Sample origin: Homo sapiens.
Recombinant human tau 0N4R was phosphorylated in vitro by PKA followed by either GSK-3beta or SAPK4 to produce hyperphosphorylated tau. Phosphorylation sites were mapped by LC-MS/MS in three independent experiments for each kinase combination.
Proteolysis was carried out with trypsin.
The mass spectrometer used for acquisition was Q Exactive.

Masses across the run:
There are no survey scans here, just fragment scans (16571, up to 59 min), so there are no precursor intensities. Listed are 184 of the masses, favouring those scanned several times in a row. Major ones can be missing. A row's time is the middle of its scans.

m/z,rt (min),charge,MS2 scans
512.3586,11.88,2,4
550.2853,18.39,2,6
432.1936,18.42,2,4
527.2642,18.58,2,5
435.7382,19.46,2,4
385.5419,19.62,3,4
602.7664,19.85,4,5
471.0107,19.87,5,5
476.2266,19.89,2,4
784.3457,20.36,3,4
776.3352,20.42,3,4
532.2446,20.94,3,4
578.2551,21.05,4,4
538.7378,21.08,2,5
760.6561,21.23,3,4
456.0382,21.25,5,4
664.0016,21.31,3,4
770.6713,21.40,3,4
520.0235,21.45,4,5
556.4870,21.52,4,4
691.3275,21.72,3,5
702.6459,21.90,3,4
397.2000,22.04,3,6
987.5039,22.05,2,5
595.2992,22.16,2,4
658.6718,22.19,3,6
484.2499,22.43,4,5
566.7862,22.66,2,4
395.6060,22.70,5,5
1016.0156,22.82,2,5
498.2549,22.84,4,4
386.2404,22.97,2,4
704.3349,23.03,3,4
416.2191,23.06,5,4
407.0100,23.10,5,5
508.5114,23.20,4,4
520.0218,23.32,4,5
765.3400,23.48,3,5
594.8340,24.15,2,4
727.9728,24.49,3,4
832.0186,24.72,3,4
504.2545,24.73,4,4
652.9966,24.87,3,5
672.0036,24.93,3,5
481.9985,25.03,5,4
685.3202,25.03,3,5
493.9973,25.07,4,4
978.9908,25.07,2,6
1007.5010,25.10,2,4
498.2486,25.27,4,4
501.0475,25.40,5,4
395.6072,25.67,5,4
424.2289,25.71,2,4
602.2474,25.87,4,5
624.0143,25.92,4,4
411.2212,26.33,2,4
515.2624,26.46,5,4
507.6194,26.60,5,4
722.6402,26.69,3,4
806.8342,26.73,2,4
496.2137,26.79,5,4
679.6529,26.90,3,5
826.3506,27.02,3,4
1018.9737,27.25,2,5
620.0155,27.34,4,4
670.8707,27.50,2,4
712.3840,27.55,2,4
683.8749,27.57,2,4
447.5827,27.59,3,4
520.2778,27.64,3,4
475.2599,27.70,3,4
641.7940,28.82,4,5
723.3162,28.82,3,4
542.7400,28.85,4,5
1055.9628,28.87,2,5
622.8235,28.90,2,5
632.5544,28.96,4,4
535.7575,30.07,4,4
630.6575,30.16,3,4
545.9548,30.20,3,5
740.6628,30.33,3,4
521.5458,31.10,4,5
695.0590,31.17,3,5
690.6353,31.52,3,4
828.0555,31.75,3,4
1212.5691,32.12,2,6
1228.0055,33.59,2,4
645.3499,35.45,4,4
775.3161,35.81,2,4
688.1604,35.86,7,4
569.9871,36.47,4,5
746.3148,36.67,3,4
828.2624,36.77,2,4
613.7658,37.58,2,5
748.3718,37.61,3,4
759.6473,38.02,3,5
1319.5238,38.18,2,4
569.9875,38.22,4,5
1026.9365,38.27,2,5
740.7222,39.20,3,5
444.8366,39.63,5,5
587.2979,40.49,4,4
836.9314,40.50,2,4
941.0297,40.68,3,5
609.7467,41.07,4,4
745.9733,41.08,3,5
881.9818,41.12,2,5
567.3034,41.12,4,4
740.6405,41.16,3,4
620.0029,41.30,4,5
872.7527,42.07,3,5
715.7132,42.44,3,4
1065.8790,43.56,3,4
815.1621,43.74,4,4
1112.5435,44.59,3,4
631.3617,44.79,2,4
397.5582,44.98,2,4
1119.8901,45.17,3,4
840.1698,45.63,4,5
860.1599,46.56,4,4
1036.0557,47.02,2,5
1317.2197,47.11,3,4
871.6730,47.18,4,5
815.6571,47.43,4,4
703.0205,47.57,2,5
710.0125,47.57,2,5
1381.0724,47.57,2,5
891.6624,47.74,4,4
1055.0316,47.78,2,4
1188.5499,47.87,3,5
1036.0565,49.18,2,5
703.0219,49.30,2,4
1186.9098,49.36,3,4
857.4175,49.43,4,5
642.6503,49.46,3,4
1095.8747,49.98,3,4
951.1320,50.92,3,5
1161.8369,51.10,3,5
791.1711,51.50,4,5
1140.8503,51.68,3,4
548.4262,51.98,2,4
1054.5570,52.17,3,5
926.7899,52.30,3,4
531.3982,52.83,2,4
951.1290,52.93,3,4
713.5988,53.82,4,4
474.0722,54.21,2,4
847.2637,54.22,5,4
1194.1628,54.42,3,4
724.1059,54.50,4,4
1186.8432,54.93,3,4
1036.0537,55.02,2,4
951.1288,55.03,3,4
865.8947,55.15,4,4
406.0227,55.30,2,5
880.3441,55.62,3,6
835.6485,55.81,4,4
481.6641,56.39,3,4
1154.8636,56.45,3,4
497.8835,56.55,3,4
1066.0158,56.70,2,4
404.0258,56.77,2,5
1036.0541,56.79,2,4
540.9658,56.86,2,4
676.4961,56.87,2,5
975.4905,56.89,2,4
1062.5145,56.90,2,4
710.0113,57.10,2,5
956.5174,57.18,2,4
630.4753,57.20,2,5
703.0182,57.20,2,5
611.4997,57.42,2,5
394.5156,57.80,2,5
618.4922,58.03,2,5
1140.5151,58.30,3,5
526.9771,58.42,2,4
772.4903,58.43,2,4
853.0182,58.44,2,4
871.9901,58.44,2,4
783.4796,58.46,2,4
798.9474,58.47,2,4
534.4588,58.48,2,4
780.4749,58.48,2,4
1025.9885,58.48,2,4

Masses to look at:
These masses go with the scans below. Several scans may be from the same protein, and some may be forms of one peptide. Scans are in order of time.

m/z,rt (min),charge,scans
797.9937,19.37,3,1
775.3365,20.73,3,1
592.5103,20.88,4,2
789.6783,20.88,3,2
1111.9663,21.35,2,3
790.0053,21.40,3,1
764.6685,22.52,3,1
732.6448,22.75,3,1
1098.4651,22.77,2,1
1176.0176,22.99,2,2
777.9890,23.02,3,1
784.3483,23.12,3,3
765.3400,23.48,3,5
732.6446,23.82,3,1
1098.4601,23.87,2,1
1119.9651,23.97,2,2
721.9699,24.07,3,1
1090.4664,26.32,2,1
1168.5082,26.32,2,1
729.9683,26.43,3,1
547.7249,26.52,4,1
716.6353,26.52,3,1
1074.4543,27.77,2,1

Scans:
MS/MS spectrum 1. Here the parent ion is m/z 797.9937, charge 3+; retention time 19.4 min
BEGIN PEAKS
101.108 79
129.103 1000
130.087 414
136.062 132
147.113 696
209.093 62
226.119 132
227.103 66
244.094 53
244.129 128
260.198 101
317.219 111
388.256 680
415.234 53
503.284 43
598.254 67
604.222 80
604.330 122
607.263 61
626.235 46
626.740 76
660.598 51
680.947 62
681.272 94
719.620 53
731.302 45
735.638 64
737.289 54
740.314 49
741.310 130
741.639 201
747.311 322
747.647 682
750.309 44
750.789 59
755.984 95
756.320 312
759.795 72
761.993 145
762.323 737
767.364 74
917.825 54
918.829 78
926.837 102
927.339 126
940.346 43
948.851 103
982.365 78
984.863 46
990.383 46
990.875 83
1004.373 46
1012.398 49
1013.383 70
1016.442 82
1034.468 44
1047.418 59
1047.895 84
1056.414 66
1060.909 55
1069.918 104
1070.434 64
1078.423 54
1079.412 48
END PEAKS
Sequence: KDQGGYT[Phospho]M[Oxidation]HQDQEGDTDAGLK at M+2
Confidence: possible, 50%
Runners-up: KDQGGY[Phospho]TM[Oxidation]HQDQEGDTDAGLK at M+2 (unlikely, 30%); KDQGGY[Phospho]TM[Oxidation]HQDQ[Deamidated]EGDTDAGLK at M+1 (unlikely, 5%)
From: Microtubule-associated protein tau (MAPT, P10636)
Identified fragments (best match): a1 = 101.11, y1-H2O = 129.10, y1-NH3 = 130.09, y1 = 147.11, b2-H2O = 226.12, b2-NH3 = 227.10, int. DAG = 244.09, b2 = 244.13, y2 = 260.20, y3 = 317.22, y4 = 388.26, y5 = 503.28, y6 = 604.33

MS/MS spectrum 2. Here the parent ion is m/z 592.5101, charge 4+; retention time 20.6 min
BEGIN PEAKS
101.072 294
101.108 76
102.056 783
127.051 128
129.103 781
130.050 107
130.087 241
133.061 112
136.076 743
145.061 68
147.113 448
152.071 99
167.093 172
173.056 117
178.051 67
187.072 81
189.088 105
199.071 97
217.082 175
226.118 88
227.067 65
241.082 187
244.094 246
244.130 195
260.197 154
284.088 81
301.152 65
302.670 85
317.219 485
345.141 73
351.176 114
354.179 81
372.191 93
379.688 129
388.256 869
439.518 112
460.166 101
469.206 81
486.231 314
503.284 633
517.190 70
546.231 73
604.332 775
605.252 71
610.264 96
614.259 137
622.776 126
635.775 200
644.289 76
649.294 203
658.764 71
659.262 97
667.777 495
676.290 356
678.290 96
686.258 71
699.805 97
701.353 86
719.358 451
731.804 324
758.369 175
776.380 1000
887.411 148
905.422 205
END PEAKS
Sequence: KDQGGYTM[Oxidation]H[Carbamidomethyl]QDQEGDTDAGLK
Confidence: likely, 70%
Runners-up: none in contention
From: Microtubule-associated protein tau (MAPT, P10636), if the peptide is right
Identified fragments: Imm-Q = 101.07, a1 = 101.11, Imm-E = 102.06, y1-H2O = 129.10, y1-NH3 = 130.09, Imm-Y = 136.08, int. GD-CO = 145.06, y1 = 147.11, int. GD = 173.06, int. EG = 187.07, int. DT-CO = 189.09, int. DT-H2O = 199.07, int. DT = 217.08, b2-H2O = 226.12, int. DQ = 244.09, b2 = 244.13, y2 = 260.20, y6++ = 302.67, y3 = 317.22, int. TDAG = 345.14, y7-H2O++ = 351.18, b3-H2O = 354.18, b3 = 372.19, y8-H2O++ = 379.69, y4 = 388.26, b5-NH3 = 469.21, b5 = 486.23, y5 = 503.28, b9++ = 546.23, y6 = 604.33, b10++ = 610.26, b6 = 649.29, b11-NH3++ = 659.26, b11++ = 667.78, y7-H2O = 701.35, y7 = 719.36, b12++ = 731.80, y8-H2O = 758.37, y8 = 776.38, y9-H2O = 887.41, y9 = 905.42

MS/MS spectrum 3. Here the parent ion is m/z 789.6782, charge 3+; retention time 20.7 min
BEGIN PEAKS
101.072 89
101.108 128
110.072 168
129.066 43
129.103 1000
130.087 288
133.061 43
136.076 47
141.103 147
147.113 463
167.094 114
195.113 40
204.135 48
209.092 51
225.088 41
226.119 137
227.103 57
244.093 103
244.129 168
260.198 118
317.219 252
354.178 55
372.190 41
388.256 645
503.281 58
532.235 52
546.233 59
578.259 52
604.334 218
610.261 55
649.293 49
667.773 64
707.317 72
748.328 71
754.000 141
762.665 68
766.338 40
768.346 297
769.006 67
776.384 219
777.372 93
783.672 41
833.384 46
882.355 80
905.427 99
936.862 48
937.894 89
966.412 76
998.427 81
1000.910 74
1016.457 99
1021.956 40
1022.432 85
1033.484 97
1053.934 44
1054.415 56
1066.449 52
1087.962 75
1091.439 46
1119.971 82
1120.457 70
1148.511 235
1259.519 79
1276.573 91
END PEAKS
Sequence: KDQGGYTM[Oxidation]H[Carbamidomethyl]QDQEGDTDAGLK
Confidence: possible, 60%
Runners-up: none in contention
From: Microtubule-associated protein tau (MAPT, P10636), if the peptide is right
Identified fragments: Imm-Q = 101.07, a1 = 101.11, Imm-H = 110.07, int. AG = 129.07, y1-H2O = 129.10, y1-NH3 = 130.09, Imm-Y = 136.08, y1 = 147.11, b2-H2O = 226.12, b2-NH3 = 227.10, int. DQ = 244.09, b2 = 244.13, y2 = 260.20, y3 = 317.22, b3-H2O = 354.18, b3 = 372.19, y4 = 388.26, y5 = 503.28, b9++ = 546.23, y6 = 604.33, b10++ = 610.26, b6 = 649.29, b11++ = 667.77, prec-CH4SO+++ = 768.35, y8 = 776.38, prec-H2O+++ = 783.67, b8-CH4SO = 833.38, b15++ = 882.36, y9 = 905.43, y18++ = 998.43, y10-NH3 = 1016.46, y10 = 1033.48, y19-NH3++ = 1053.93, b19++ = 1054.42, y20-CH4SO++ = 1087.96, y20++ = 1119.97, y11 = 1148.51, y12 = 1276.57

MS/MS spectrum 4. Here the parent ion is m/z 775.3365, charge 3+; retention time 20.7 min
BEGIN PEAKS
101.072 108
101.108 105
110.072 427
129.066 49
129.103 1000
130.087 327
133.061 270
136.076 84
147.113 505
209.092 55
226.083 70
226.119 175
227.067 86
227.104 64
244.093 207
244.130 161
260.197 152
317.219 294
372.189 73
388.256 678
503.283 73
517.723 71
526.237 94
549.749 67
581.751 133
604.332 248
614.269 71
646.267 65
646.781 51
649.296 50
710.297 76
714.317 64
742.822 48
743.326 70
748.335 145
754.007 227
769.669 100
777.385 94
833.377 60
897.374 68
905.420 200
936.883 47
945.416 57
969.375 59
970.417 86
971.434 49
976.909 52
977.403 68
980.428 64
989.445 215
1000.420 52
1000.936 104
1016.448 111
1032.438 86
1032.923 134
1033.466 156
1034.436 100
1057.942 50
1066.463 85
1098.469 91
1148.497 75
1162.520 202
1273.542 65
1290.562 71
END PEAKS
Sequence: unknown

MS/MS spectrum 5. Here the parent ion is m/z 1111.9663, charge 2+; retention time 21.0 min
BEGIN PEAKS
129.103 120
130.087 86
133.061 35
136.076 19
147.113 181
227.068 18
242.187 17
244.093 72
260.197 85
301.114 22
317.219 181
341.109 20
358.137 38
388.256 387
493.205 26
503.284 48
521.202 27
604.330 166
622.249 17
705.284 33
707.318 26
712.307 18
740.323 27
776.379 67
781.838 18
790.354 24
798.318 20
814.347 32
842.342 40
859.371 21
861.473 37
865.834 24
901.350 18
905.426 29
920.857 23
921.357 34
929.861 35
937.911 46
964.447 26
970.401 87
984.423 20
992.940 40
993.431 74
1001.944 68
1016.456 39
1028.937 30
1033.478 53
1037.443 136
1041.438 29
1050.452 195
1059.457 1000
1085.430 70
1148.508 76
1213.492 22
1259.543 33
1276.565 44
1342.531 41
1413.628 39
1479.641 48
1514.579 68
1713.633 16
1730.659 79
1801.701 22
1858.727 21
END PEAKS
Sequence: no reliable match

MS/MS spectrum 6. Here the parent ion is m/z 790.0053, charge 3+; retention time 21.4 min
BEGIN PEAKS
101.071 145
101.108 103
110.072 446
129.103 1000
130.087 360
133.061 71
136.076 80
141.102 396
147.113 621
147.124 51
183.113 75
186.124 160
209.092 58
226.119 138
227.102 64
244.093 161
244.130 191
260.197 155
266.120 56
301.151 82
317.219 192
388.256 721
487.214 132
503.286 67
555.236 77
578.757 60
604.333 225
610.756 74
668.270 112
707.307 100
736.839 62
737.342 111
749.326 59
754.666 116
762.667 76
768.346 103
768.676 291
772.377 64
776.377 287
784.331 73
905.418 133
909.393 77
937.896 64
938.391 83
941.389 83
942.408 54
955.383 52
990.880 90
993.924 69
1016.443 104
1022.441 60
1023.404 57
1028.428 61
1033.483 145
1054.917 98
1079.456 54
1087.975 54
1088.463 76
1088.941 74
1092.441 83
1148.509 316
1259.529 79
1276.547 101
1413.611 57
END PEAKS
Sequence: unidentified

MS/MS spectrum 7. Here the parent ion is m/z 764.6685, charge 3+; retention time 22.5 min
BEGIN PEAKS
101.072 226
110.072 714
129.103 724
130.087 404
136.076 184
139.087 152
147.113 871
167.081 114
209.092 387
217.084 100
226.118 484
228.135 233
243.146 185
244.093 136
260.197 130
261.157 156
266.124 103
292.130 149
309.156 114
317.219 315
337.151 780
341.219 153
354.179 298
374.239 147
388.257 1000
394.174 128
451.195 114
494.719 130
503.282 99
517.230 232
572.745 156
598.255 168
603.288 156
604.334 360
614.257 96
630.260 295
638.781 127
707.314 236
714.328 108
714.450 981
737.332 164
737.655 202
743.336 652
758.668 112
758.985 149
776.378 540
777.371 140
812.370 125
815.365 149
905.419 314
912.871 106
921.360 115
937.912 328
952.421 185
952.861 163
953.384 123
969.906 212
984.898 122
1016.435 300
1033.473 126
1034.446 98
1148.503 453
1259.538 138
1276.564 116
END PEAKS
Sequence: KD[Dehydrated]QGGYTM[Oxidation]HQDQEGDTDAGLK
Confidence: probable, 90%
Runners-up: none in contention
From: Microtubule-associated protein tau (MAPT, P10636)
Identified fragments: Imm-Q = 101.07, Imm-H = 110.07, y1-H2O = 129.10, y1-NH3 = 130.09, Imm-Y = 136.08, y1 = 147.11, b2-NH3 = 209.09, b2 = 226.12, int. QD = 244.09, y2 = 260.20, int. HQ = 266.12, y3 = 317.22, b3-NH3 = 337.15, b3 = 354.18, y4 = 388.26, b4-NH3 = 394.17, b5-NH3 = 451.20, y5 = 503.28, b10++ = 572.75, y6 = 604.33, b6-NH3 = 614.26, b11++ = 630.26, y12++ = 638.78, y13++ = 707.31, b7-H2O = 714.33, prec-CH4SO+++ = 743.34, prec-H2O+++ = 758.67, prec-NH3+++ = 758.99, y8 = 776.38, b8-CH4SO = 815.37, y9 = 905.42, y16++ = 912.87, y18-CH4SO++ = 937.91, b9-CH4SO = 952.42, b17++ = 952.86, y18++ = 969.91, b9 = 1016.44, y10 = 1033.47, y11 = 1148.50, y12-NH3 = 1259.54, y12 = 1276.56

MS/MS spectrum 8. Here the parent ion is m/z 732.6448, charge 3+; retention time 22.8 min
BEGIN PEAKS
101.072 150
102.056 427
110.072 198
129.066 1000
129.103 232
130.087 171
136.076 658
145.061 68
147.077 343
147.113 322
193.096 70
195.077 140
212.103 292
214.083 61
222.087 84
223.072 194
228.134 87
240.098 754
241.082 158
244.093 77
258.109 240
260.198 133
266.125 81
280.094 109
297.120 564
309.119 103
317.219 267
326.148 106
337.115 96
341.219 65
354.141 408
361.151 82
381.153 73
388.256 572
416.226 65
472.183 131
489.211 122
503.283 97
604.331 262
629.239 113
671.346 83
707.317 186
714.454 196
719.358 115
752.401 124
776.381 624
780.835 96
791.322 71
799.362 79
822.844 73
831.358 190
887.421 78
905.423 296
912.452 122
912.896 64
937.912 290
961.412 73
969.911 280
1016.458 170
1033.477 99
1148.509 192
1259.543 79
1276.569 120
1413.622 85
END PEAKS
Sequence: no reliable match

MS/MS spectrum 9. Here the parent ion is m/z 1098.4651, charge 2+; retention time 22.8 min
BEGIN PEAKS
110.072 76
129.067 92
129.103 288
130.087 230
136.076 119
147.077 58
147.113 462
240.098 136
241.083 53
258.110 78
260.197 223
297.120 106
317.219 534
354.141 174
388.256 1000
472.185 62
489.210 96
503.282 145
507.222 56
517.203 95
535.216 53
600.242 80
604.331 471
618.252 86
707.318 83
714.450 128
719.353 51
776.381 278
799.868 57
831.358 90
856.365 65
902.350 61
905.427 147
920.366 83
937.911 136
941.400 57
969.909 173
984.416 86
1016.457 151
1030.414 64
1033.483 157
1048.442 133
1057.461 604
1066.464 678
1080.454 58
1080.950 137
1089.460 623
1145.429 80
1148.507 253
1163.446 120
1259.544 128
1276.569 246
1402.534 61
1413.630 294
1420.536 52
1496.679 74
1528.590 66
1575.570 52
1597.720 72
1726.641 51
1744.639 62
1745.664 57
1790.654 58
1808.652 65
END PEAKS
Sequence: no peptide assigned

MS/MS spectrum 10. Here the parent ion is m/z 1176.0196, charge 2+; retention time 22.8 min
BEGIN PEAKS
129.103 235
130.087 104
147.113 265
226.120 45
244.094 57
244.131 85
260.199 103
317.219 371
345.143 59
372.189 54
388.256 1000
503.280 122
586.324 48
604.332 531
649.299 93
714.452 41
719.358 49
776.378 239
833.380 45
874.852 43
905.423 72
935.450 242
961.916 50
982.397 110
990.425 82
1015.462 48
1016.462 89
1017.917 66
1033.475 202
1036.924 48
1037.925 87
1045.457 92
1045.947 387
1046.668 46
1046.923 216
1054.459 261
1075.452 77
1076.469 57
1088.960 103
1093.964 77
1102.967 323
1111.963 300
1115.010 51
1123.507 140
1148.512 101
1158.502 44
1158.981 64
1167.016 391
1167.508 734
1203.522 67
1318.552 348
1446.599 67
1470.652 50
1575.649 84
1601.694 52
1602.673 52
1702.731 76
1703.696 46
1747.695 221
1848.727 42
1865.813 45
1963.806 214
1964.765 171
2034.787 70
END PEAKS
Against scan 7, this peptide measures about 59.04 Da heavier. Shared peaks include that scan's y3, y4, y5, y6, y8, y9, y10 and y11. Shifted by that mass, divided by the ion's charge: that scan's b9 to 1075.45, b17++ to 982.40.
Sequence: KDQGGYTMH[Carbamidomethyl]QDQEGDTDAGLK
Confidence: probable, 85%
Runners-up: KDQGGYTM[Carbamidomethyl]HQDQEGDTDAGLK (unlikely, 5%)
From: Microtubule-associated protein tau (MAPT, P10636)
Identified fragments (best match): y1-H2O = 129.10, y1-NH3 = 130.09, y1 = 147.11, b2-H2O = 226.12, int. DQ = 244.09, b2 = 244.13, y2 = 260.20, y3 = 317.22, int. TDAG = 345.14, b3 = 372.19, y4 = 388.26, y5 = 503.28, y6-H2O = 586.32, y6 = 604.33, b6 = 649.30, y7 = 719.36, y8 = 776.38, y9 = 905.42, y17++ = 961.92, b17++ = 982.40, y18++ = 990.43, y10-H2O = 1015.46, y10-NH3 = 1016.46, b18++ = 1017.92, y10 = 1033.48, b19-NH3++ = 1037.93, y19-H2O++ = 1045.46, y19-NH3++ = 1045.95, y19++ = 1054.46, b9 = 1075.45, b20-H2O++ = 1093.96, b20++ = 1102.97, y20++ = 1111.96, y11 = 1148.51, prec-H2O++ = 1167.02, prec-NH3++ = 1167.51, b10 = 1203.52, b11 = 1318.55, b12 = 1446.60, y13 = 1470.65, b13 = 1575.65, y14 = 1601.69, y15 = 1702.73, b15 = 1747.70, b16 = 1848.73, y16 = 1865.81, b17 = 1963.81, b18 = 2034.79

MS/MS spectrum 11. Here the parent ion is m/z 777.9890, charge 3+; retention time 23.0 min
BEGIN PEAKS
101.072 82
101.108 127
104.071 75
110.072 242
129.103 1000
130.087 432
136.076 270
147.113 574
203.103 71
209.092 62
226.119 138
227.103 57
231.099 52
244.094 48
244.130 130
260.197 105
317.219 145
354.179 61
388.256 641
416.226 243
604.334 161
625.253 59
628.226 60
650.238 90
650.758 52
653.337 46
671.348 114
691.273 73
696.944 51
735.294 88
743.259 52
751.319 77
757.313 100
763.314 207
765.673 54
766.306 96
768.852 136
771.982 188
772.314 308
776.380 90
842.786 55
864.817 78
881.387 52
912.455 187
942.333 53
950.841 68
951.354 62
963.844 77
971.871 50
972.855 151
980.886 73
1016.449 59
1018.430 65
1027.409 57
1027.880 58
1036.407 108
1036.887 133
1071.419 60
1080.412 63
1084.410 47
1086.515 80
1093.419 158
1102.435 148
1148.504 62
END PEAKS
Compared with scan 10, the neutral mass is about 19.08 Da lighter. Shared peaks include that scan's b2, y1, y2, y3, y4, y6 and y8. Shifted by that mass, divided by the ion's charge: scan 10's b17++ to 972.86, b20++ to 1093.42, y18++ to 980.89, y20++ to 1102.44.
Sequence: KDQGGYTMHQDQEGDTDAGLK with a calcium ion in place of two protons (+37.947 Da); the site is not settled
Confidence: probable, 90%
Runners-up: none in contention
From: Microtubule-associated protein tau (MAPT, P10636)
Identified fragments: Imm-Q = 101.07, a1 = 101.11, Imm-H = 110.07, y1-H2O = 129.10, y1-NH3 = 130.09, Imm-Y = 136.08, y1 = 147.11, b2-H2O = 226.12, b2-NH3 = 227.10, int. DQ = 244.09, b2 = 244.13, y2 = 260.20, y3 = 317.22, b3-H2O = 354.18, y4 = 388.26, y6 = 604.33, b11++ = 650.24, y19+++ = 696.94, y20+++ = 735.29, prec-H2O+++ = 771.98, prec-NH3+++ = 772.31, y8 = 776.38, b15++ = 864.82, b8 = 881.39, b17-H2O++ = 963.84, y18-H2O++ = 971.87, b17++ = 972.86, y18++ = 980.89, y10-NH3 = 1016.45, b9 = 1018.43, b19-H2O++ = 1027.88, y19-NH3++ = 1036.41, b19++ = 1036.89, b20-H2O++ = 1084.41, b20++ = 1093.42, y20++ = 1102.44

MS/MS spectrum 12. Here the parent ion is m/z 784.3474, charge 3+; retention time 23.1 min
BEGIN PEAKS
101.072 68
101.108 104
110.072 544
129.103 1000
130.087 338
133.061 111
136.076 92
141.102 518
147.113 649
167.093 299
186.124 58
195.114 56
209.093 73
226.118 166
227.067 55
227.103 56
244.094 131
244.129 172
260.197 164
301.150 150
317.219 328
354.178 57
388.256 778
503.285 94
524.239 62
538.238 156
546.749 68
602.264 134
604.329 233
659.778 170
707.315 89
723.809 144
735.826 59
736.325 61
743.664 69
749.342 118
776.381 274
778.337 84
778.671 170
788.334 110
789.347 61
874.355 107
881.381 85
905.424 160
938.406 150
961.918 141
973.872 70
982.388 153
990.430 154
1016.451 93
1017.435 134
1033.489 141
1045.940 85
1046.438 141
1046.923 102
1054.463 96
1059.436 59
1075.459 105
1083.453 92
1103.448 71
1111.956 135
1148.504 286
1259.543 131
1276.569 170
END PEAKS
Sequence: KDQGGYTMH[Carbamidomethyl]QDQEGDTDAGLK
Confidence: unlikely, 35%
Runners-up: KDQGGYTM[Carbamidomethyl]HQDQEGDTDAGLK (unlikely, 25%)
From: Microtubule-associated protein tau (MAPT, P10636), if the peptide is right
Identified fragments (best match): Imm-Q = 101.07, a1 = 101.11, Imm-H = 110.07, y1-H2O = 129.10, y1-NH3 = 130.09, Imm-Y = 136.08, y1 = 147.11, b2-H2O = 226.12, b2-NH3 = 227.10, int. DQ = 244.09, b2 = 244.13, y2 = 260.20, y3 = 317.22, b3-H2O = 354.18, y4 = 388.26, y5 = 503.29, b9++ = 538.24, b10++ = 602.26, y6 = 604.33, b11++ = 659.78, b12++ = 723.81, y13++ = 735.83, y13++ iso1 = 736.33, y8 = 776.38, prec-H2O+++ = 778.34, prec-NH3+++ = 778.67, b13++ = 788.33, b15++ = 874.36, b8 = 881.38, y9 = 905.42, y17++ = 961.92, b17-NH3++ = 973.87, b17++ = 982.39, y18++ = 990.43, y10-NH3 = 1016.45, y10 = 1033.49, y19-NH3++ = 1045.94, b19++ = 1046.44, y19++ = 1054.46, b9 = 1075.46, y20-NH3++ = 1103.45, y20++ = 1111.96, y11 = 1148.50, y12-NH3 = 1259.54, y12 = 1276.57

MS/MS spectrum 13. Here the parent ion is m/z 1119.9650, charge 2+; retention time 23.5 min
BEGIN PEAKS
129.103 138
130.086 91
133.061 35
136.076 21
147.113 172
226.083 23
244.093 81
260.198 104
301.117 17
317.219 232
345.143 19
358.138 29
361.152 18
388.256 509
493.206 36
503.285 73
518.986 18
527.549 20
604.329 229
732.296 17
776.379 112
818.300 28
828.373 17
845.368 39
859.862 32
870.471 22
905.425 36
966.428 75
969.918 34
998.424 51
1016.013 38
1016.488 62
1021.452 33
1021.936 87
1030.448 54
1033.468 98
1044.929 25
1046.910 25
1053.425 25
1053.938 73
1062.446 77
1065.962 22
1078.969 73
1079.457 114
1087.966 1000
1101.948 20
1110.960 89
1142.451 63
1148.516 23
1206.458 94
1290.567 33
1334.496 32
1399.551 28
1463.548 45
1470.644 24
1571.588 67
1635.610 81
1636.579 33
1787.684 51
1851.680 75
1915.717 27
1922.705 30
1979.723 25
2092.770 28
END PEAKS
Compared with scan 7, this peptide measures about 53.07 Da lighter. The peaks in common include scan 7's y3, y4, y5, y6, y8, y9, y10 and y11. Moved by the same mass: that scan's b3 to 301.12.
Sequence: DQGGYTM[Oxidation]H[Carbamidomethyl]QDQEGDTDAGLK
Confidence: likely, 70%
Runners-up: none in contention
From: Microtubule-associated protein tau (MAPT, P10636), if the peptide is right
Identified fragments: y1-H2O = 129.10, y1-NH3 = 130.09, Imm-Y = 136.08, y1 = 147.11, b2-H2O = 226.08, b2 = 244.09, y2 = 260.20, b3 = 301.12, y3 = 317.22, int. TDAG = 345.14, b4 = 358.14, y4 = 388.26, y5 = 503.29, y6 = 604.33, y8 = 776.38, b14++ = 818.30, y15++ = 859.86, y9 = 905.43, y18-CH4SO++ = 966.43, y17++ = 969.92, y18++ = 998.42, y19-CH4SO++ = 1030.45, y10 = 1033.47, b19++ = 1046.91, y19-H2O++ = 1053.43, y19-NH3++ = 1053.94, y19++ = 1062.45, prec-CH4SO++ = 1087.97, prec-H2O++ = 1110.96, b10-CH4SO = 1142.45, y11 = 1148.52, b10 = 1206.46, b11 = 1334.50, b12-CH4SO = 1399.55, b12 = 1463.55, y13 = 1470.64, b14 = 1635.61, b16-CH4SO = 1787.68, b16 = 1851.68, b17 = 1922.71, b18 = 1979.72

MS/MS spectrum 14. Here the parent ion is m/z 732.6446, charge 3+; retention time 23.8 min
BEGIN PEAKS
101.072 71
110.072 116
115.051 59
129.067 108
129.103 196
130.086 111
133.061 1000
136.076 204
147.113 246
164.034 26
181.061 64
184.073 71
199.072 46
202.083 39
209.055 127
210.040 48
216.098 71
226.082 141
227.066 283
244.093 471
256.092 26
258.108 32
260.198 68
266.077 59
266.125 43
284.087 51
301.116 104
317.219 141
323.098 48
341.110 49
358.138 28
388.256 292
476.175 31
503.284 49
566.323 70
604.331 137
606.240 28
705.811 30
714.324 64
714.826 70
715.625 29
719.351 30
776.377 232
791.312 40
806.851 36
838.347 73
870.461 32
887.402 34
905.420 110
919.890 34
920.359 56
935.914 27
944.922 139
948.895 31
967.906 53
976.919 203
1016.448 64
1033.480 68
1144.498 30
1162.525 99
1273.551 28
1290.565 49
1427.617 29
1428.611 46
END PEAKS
Sequence: unknown

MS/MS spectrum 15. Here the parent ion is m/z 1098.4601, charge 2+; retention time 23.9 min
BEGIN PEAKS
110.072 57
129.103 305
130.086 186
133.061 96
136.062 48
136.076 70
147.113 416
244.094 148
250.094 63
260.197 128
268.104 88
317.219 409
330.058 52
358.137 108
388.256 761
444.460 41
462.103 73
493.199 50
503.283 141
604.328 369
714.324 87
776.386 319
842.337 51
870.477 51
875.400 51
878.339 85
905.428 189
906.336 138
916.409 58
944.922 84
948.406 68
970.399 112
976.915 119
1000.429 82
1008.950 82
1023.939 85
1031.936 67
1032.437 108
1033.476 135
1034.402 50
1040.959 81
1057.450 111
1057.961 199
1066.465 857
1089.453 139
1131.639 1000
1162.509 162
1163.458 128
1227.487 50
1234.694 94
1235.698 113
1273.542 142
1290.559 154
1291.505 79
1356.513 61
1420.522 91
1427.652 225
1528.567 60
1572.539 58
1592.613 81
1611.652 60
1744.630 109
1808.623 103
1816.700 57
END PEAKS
Sequence: unknown

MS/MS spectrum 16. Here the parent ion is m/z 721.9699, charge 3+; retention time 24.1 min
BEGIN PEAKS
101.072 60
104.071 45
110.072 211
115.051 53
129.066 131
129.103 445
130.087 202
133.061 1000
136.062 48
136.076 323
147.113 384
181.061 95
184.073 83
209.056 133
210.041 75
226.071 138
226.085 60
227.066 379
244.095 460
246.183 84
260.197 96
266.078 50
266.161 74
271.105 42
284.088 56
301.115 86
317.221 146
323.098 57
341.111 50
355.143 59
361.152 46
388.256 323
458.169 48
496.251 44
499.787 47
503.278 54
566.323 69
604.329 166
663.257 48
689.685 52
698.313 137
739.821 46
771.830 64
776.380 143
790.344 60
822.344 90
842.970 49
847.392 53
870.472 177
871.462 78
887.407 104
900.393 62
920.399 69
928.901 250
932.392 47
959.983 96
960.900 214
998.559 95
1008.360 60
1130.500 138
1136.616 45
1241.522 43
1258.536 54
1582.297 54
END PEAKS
Relative to scan 7, this peptide measures about 128.10 Da lighter. Shared peaks include scan 7's y1, y2, y3, y4, y5, y6 and y8.
Sequence: DQGGYTM[Oxidation]HQDQE[Dehydrated]GDTDAGLK
Confidence: possible, 60%
Runners-up: DQGGYTM[Oxidation]HQD[Dehydrated]QEGDTDAGLK (unlikely, 30%)
From: Microtubule-associated protein tau (MAPT, P10636)
Identified fragments (best match): Imm-Q = 101.07, Imm-H = 110.07, int. GG = 115.05, int. AG = 129.07, y1-H2O = 129.10, y1-NH3 = 130.09, Imm-Y = 136.08, y1 = 147.11, b2-H2O = 226.09, b2-NH3 = 227.07, b2 = 244.10, y2 = 260.20, b3-NH3 = 284.09, b3 = 301.12, y3 = 317.22, b4-NH3 = 341.11, y4 = 388.26, y5 = 503.28, y6 = 604.33, y13++ = 698.31, y14++ = 771.83, y8 = 776.38, y15++ = 822.34, y9 = 887.41, y17-CH4SO++ = 900.39, y17++ = 932.39, y18++ = 960.90, y11 = 1130.50, y12-NH3 = 1241.52, y12 = 1258.54

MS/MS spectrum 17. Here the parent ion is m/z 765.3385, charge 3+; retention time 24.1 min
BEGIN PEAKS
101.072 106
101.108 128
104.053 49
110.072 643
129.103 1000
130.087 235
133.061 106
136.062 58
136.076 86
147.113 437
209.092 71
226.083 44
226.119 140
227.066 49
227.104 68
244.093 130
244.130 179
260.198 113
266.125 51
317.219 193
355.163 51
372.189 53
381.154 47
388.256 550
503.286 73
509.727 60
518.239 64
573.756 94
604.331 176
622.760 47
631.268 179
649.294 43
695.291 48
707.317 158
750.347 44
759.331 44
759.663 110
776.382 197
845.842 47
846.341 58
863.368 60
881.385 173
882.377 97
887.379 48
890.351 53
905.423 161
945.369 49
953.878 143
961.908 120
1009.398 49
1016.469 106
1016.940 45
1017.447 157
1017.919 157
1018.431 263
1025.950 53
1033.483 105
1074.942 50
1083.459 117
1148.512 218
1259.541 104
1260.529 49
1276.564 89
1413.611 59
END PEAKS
Against scan 10, the neutral mass is about 57.03 Da lighter. The peaks in common include scan 10's y3, y4, y5, y6, y8, y9, y10 and y11. Moved by the same mass, divided by the ion's charge: that scan's b9 to 1018.43, b17++ to 953.88, y13 to 1413.61, y18++ to 961.91, y19++ to 1025.95.
Sequence: KDQGGYTMHQDQEGDTDAGLK
Confidence: confident, 99%
Runners-up: none in contention
From: Microtubule-associated protein tau (MAPT, P10636)
Identified fragments: Imm-Q = 101.07, a1 = 101.11, Imm-M = 104.05, Imm-H = 110.07, y1-H2O = 129.10, y1-NH3 = 130.09, Imm-Y = 136.08, y1 = 147.11, b2-H2O = 226.12, b2-NH3 = 227.10, int. DQ = 244.09, b2 = 244.13, y2 = 260.20, int. HQ = 266.13, y3 = 317.22, b3-NH3 = 355.16, b3 = 372.19, int. HQD = 381.15, y4 = 388.26, y5 = 503.29, b9++ = 509.73, b10++ = 573.76, y6 = 604.33, b11-NH3++ = 622.76, b11++ = 631.27, b6 = 649.29, b12++ = 695.29, y13++ = 707.32, b7 = 750.35, prec-H2O+++ = 759.33, prec-NH3+++ = 759.66, y8 = 776.38, b15++ = 845.84, b15++ iso1 = 846.34, b8-H2O = 863.37, b8 = 881.39, y9 = 905.42, b17-NH3++ = 945.37, b17++ = 953.88, y18++ = 961.91, b19-NH3++ = 1009.40, y19-H2O++ = 1016.94, b19++ = 1017.92, b9 = 1018.43, y19++ = 1025.95, y10 = 1033.48, y20-NH3++ = 1074.94, y20++ = 1083.46, y11 = 1148.51, y12-NH3 = 1259.54, y12 = 1276.56, y13 = 1413.61

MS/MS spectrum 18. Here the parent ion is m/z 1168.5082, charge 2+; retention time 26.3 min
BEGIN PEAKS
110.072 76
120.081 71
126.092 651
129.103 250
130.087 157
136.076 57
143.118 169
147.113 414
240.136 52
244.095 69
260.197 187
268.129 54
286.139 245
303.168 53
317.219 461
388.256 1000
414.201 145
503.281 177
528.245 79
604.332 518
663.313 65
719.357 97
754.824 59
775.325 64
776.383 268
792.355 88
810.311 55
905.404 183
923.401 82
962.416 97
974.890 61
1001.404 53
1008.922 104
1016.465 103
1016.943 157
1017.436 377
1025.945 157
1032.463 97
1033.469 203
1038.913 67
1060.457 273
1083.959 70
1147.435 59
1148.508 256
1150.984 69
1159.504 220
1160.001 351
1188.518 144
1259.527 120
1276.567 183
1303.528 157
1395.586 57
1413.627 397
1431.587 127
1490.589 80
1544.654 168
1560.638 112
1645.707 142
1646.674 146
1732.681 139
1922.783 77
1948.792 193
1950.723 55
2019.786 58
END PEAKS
Relative to scan 10, this peptide measures about 15.02 Da lighter. Recurring here: that scan's y4, y5, y6, y7, y8, y9, y10 and y11. Moved by the same mass: scan 10's b10 to 1188.52, b11 to 1303.53, b12 to 1431.59, b13 to 1560.64, b15 to 1732.68.
Sequence: [Acetyl]-KDQGGYTMHQDQEGDTDAGLK
Confidence: possible, 55%
Runners-up: K[Acetyl]DQGGYTMHQDQEGDTDAGLK (unlikely, 25%)
From: Microtubule-associated protein tau (MAPT, P10636), if the peptide is right
Identified fragments (best match): Imm-H = 110.07, y1-H2O = 129.10, y1-NH3 = 130.09, Imm-Y = 136.08, a1 = 143.12, y1 = 147.11, int. DQ = 244.10, y2 = 260.20, b2-H2O = 268.13, b2 = 286.14, y3 = 317.22, y4 = 388.26, b3 = 414.20, y5 = 503.28, b5 = 528.25, y6 = 604.33, y7 = 719.36, b7-NH3 = 775.33, y8 = 776.38, b7 = 792.36, y9 = 905.40, b8 = 923.40, b17++ = 974.89, b18-H2O++ = 1001.40, y10-NH3 = 1016.47, y19-H2O++ = 1016.94, y19-NH3++ = 1017.44, y19++ = 1025.95, a9 = 1032.46, y10 = 1033.47, b19++ = 1038.91, b9 = 1060.46, y11 = 1148.51, prec-H2O++ = 1159.50, prec-NH3++ = 1160.00, b10 = 1188.52, y12-NH3 = 1259.53, y12 = 1276.57, b11 = 1303.53, y13-H2O = 1395.59, y13 = 1413.63, b12 = 1431.59, y14 = 1544.65, b13 = 1560.64, y15 = 1645.71, b15 = 1732.68, y18 = 1922.78, b17 = 1948.79, b18 = 2019.79

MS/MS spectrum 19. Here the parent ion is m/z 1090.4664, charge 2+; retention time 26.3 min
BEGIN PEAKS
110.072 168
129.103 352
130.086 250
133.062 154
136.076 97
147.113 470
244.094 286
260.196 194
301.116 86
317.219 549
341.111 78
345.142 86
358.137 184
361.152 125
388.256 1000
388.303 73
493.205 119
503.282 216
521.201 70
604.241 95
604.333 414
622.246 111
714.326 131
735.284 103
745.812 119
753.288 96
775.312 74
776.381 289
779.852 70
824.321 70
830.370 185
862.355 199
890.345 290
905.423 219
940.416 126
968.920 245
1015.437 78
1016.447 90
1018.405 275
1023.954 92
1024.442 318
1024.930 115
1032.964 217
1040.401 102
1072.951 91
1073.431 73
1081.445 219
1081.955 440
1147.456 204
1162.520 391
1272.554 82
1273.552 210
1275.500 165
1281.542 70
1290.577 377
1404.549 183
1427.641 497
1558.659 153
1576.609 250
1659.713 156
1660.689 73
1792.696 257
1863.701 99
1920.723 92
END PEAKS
Sequence: unidentified

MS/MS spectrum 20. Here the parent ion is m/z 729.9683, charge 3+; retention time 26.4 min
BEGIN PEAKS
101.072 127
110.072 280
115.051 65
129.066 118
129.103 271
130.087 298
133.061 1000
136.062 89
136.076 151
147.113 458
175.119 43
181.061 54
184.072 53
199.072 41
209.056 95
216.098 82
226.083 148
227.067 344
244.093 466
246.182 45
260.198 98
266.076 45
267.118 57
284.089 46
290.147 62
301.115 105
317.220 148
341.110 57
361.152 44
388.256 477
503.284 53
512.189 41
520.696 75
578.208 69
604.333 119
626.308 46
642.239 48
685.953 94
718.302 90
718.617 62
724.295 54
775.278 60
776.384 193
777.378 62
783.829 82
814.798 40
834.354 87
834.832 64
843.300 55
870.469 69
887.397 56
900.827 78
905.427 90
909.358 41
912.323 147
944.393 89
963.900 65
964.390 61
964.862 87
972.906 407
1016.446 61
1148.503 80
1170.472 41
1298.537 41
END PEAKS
Sequence: unidentified

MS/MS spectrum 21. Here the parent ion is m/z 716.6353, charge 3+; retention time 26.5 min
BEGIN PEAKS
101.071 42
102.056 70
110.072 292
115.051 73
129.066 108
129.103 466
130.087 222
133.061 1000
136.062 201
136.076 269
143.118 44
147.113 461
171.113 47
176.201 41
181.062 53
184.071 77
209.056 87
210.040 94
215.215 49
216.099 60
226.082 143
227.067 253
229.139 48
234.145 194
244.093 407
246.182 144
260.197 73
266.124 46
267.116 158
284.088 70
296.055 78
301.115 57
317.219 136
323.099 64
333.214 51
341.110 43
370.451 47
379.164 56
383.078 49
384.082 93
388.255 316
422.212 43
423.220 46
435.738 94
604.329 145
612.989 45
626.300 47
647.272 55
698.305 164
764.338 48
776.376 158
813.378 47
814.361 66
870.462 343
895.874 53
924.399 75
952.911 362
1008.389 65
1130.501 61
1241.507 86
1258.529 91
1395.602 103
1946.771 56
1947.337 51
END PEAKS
Sequence: DQGGYTMHQDQE[Dehydrated]GDTDAGLK
Confidence: possible, 45%
Runners-up: DQGGYTMHQD[Dehydrated]QEGDTDAGLK (possible, 40%)
From: Microtubule-associated protein tau (MAPT, P10636)
Identified fragments (best match): Imm-Q = 101.07, Imm-H = 110.07, int. GG = 115.05, int. AG = 129.07, y1-H2O = 129.10, y1-NH3 = 130.09, Imm-Y = 136.08, int. GL-CO = 143.12, y1 = 147.11, int. GL = 171.11, a2 = 216.10, b2-H2O = 226.08, b2-NH3 = 227.07, b2 = 244.09, y2 = 260.20, int. HQ = 266.12, b3-NH3 = 284.09, b3 = 301.12, y3 = 317.22, b4-NH3 = 341.11, int. GGYT = 379.16, y4 = 388.26, y6 = 604.33, y13++ = 698.31, y8 = 776.38, y15++ = 814.36, y17++ = 924.40, y18++ = 952.91, y11 = 1130.50, y13 = 1395.60

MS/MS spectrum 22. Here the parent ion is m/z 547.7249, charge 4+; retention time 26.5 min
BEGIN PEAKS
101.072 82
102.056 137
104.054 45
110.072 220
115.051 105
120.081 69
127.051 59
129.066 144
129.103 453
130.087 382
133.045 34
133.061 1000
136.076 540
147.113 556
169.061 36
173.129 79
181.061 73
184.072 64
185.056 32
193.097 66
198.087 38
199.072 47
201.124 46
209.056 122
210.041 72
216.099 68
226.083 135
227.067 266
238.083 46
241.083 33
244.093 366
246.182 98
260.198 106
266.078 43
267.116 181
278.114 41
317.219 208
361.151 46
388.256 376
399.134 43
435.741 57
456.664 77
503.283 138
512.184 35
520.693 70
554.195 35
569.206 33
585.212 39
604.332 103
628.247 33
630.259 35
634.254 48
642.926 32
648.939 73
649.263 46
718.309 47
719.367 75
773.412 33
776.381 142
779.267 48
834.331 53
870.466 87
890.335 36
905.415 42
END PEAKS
Sequence: unassigned

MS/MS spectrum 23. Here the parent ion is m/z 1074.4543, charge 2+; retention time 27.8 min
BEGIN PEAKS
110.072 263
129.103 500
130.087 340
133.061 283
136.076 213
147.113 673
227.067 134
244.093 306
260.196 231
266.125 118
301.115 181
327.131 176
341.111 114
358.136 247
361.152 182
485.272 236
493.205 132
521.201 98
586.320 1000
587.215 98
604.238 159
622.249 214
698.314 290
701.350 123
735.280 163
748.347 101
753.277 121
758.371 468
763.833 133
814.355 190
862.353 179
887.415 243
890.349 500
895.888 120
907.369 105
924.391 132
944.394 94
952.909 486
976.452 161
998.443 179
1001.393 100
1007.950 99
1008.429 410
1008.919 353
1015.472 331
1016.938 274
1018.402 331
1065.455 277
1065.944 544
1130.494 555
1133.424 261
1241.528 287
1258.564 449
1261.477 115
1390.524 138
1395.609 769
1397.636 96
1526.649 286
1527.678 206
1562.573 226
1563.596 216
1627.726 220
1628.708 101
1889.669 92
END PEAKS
Compared with scan 17, this peptide measures about 146.10 Da lighter. The peaks in common include scan 17's y1 and y2. Moved by the same mass, divided by the ion's charge: that scan's y19++ to 952.91 (y18++ here).
Sequence: DQGGYTMHQDQEGDTD[Dehydrated]AGLK
Confidence: likely, 80%
Runners-up: none in contention
From: Microtubule-associated protein tau (MAPT, P10636), if the peptide is right
Identified fragments: Imm-H = 110.07, y1-H2O = 129.10, y1-NH3 = 130.09, Imm-Y = 136.08, y1 = 147.11, b2-NH3 = 227.07, b2 = 244.09, y2 = 260.20, int. HQ = 266.13, b3 = 301.12, int. TD[Dehydrated]AG = 327.13, b4-NH3 = 341.11, b4 = 358.14, y5 = 485.27, a5 = 493.21, b5 = 521.20, y6 = 586.32, b6-H2O = 604.24, b6 = 622.25, y13++ = 698.31, y7 = 701.35, b7-H2O = 735.28, b7 = 753.28, y8 = 758.37, y14++ = 763.83, y15++ = 814.36, a8 = 862.35, y9 = 887.42, b8 = 890.35, y16++ = 895.89, y17++ = 924.39, y18-NH3++ = 944.39, y18++ = 952.91, y10-NH3 = 998.44, b19++ = 1001.39, y19-H2O++ = 1007.95, y19-NH3++ = 1008.43, y10 = 1015.47, y19++ = 1016.94, b9 = 1018.40, prec-H2O++ = 1065.46, prec-NH3++ = 1065.94, y11 = 1130.49, b10 = 1133.42, y12-NH3 = 1241.53, y12 = 1258.56, b11 = 1261.48, b12 = 1390.52, y13 = 1395.61, y14 = 1526.65, b14 = 1562.57, y15 = 1627.73

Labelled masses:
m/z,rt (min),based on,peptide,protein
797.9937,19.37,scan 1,KDQGGYT[Phospho]M[Oxidation]HQDQEGDTDAGLK at M+2 (modification uncertain),MAPT
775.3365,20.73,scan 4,no label,-
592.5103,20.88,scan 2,KDQGGYTM[Oxidation]H[Carbamidomethyl]QDQEGDTDAGLK (uncertain),"MAPT, if the peptide is right"
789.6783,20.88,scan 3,KDQGGYTM[Oxidation]H[Carbamidomethyl]QDQEGDTDAGLK (uncertain),"MAPT, if the peptide is right"
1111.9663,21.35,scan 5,no label,-
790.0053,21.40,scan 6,no label,-
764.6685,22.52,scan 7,KD[Dehydrated]QGGYTM[Oxidation]HQDQEGDTDAGLK,MAPT
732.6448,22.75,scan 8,no label,-
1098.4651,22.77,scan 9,no label,-
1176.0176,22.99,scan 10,KDQGGYTMH[Carbamidomethyl]QDQEGDTDAGLK (site uncertain),MAPT
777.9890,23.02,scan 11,"KDQGGYTMHQDQEGDTDAGLK and a calcium ion in place of two protons (+37.947 Da), position not fixed by the fragments",MAPT
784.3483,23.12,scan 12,KDQGGYTMH[Carbamidomethyl]QDQEGDTDAGLK (only a guess),"MAPT, if the peptide is right"
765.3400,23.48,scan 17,KDQGGYTMHQDQEGDTDAGLK,MAPT
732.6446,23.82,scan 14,no label,-
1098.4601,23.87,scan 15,no label,-
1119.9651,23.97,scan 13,DQGGYTM[Oxidation]H[Carbamidomethyl]QDQEGDTDAGLK (uncertain),"MAPT, if the peptide is right"
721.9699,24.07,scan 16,DQGGYTM[Oxidation]HQDQE[Dehydrated]GDTDAGLK (site uncertain),MAPT
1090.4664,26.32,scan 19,no label,-
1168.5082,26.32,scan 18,[Acetyl]-KDQGGYTMHQDQEGDTDAGLK (uncertain),"MAPT, if the peptide is right"
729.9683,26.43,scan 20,no label,-
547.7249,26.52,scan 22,no label,-
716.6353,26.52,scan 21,DQGGYTMHQDQE[Dehydrated]GDTDAGLK (site uncertain),MAPT
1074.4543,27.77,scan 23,DQGGYTMHQDQEGDTD[Dehydrated]AGLK (uncertain),"MAPT, if the peptide is right"

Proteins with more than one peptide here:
- Scans 1, 7, 10, 11, 16, 17 and 21: 2 peptides of Microtubule-associated protein tau (MAPT, P10636). These scans cover residues 24-44 of its 758 residues. Scans 2, 3, 12, 13, 18 and 23 may belong here too.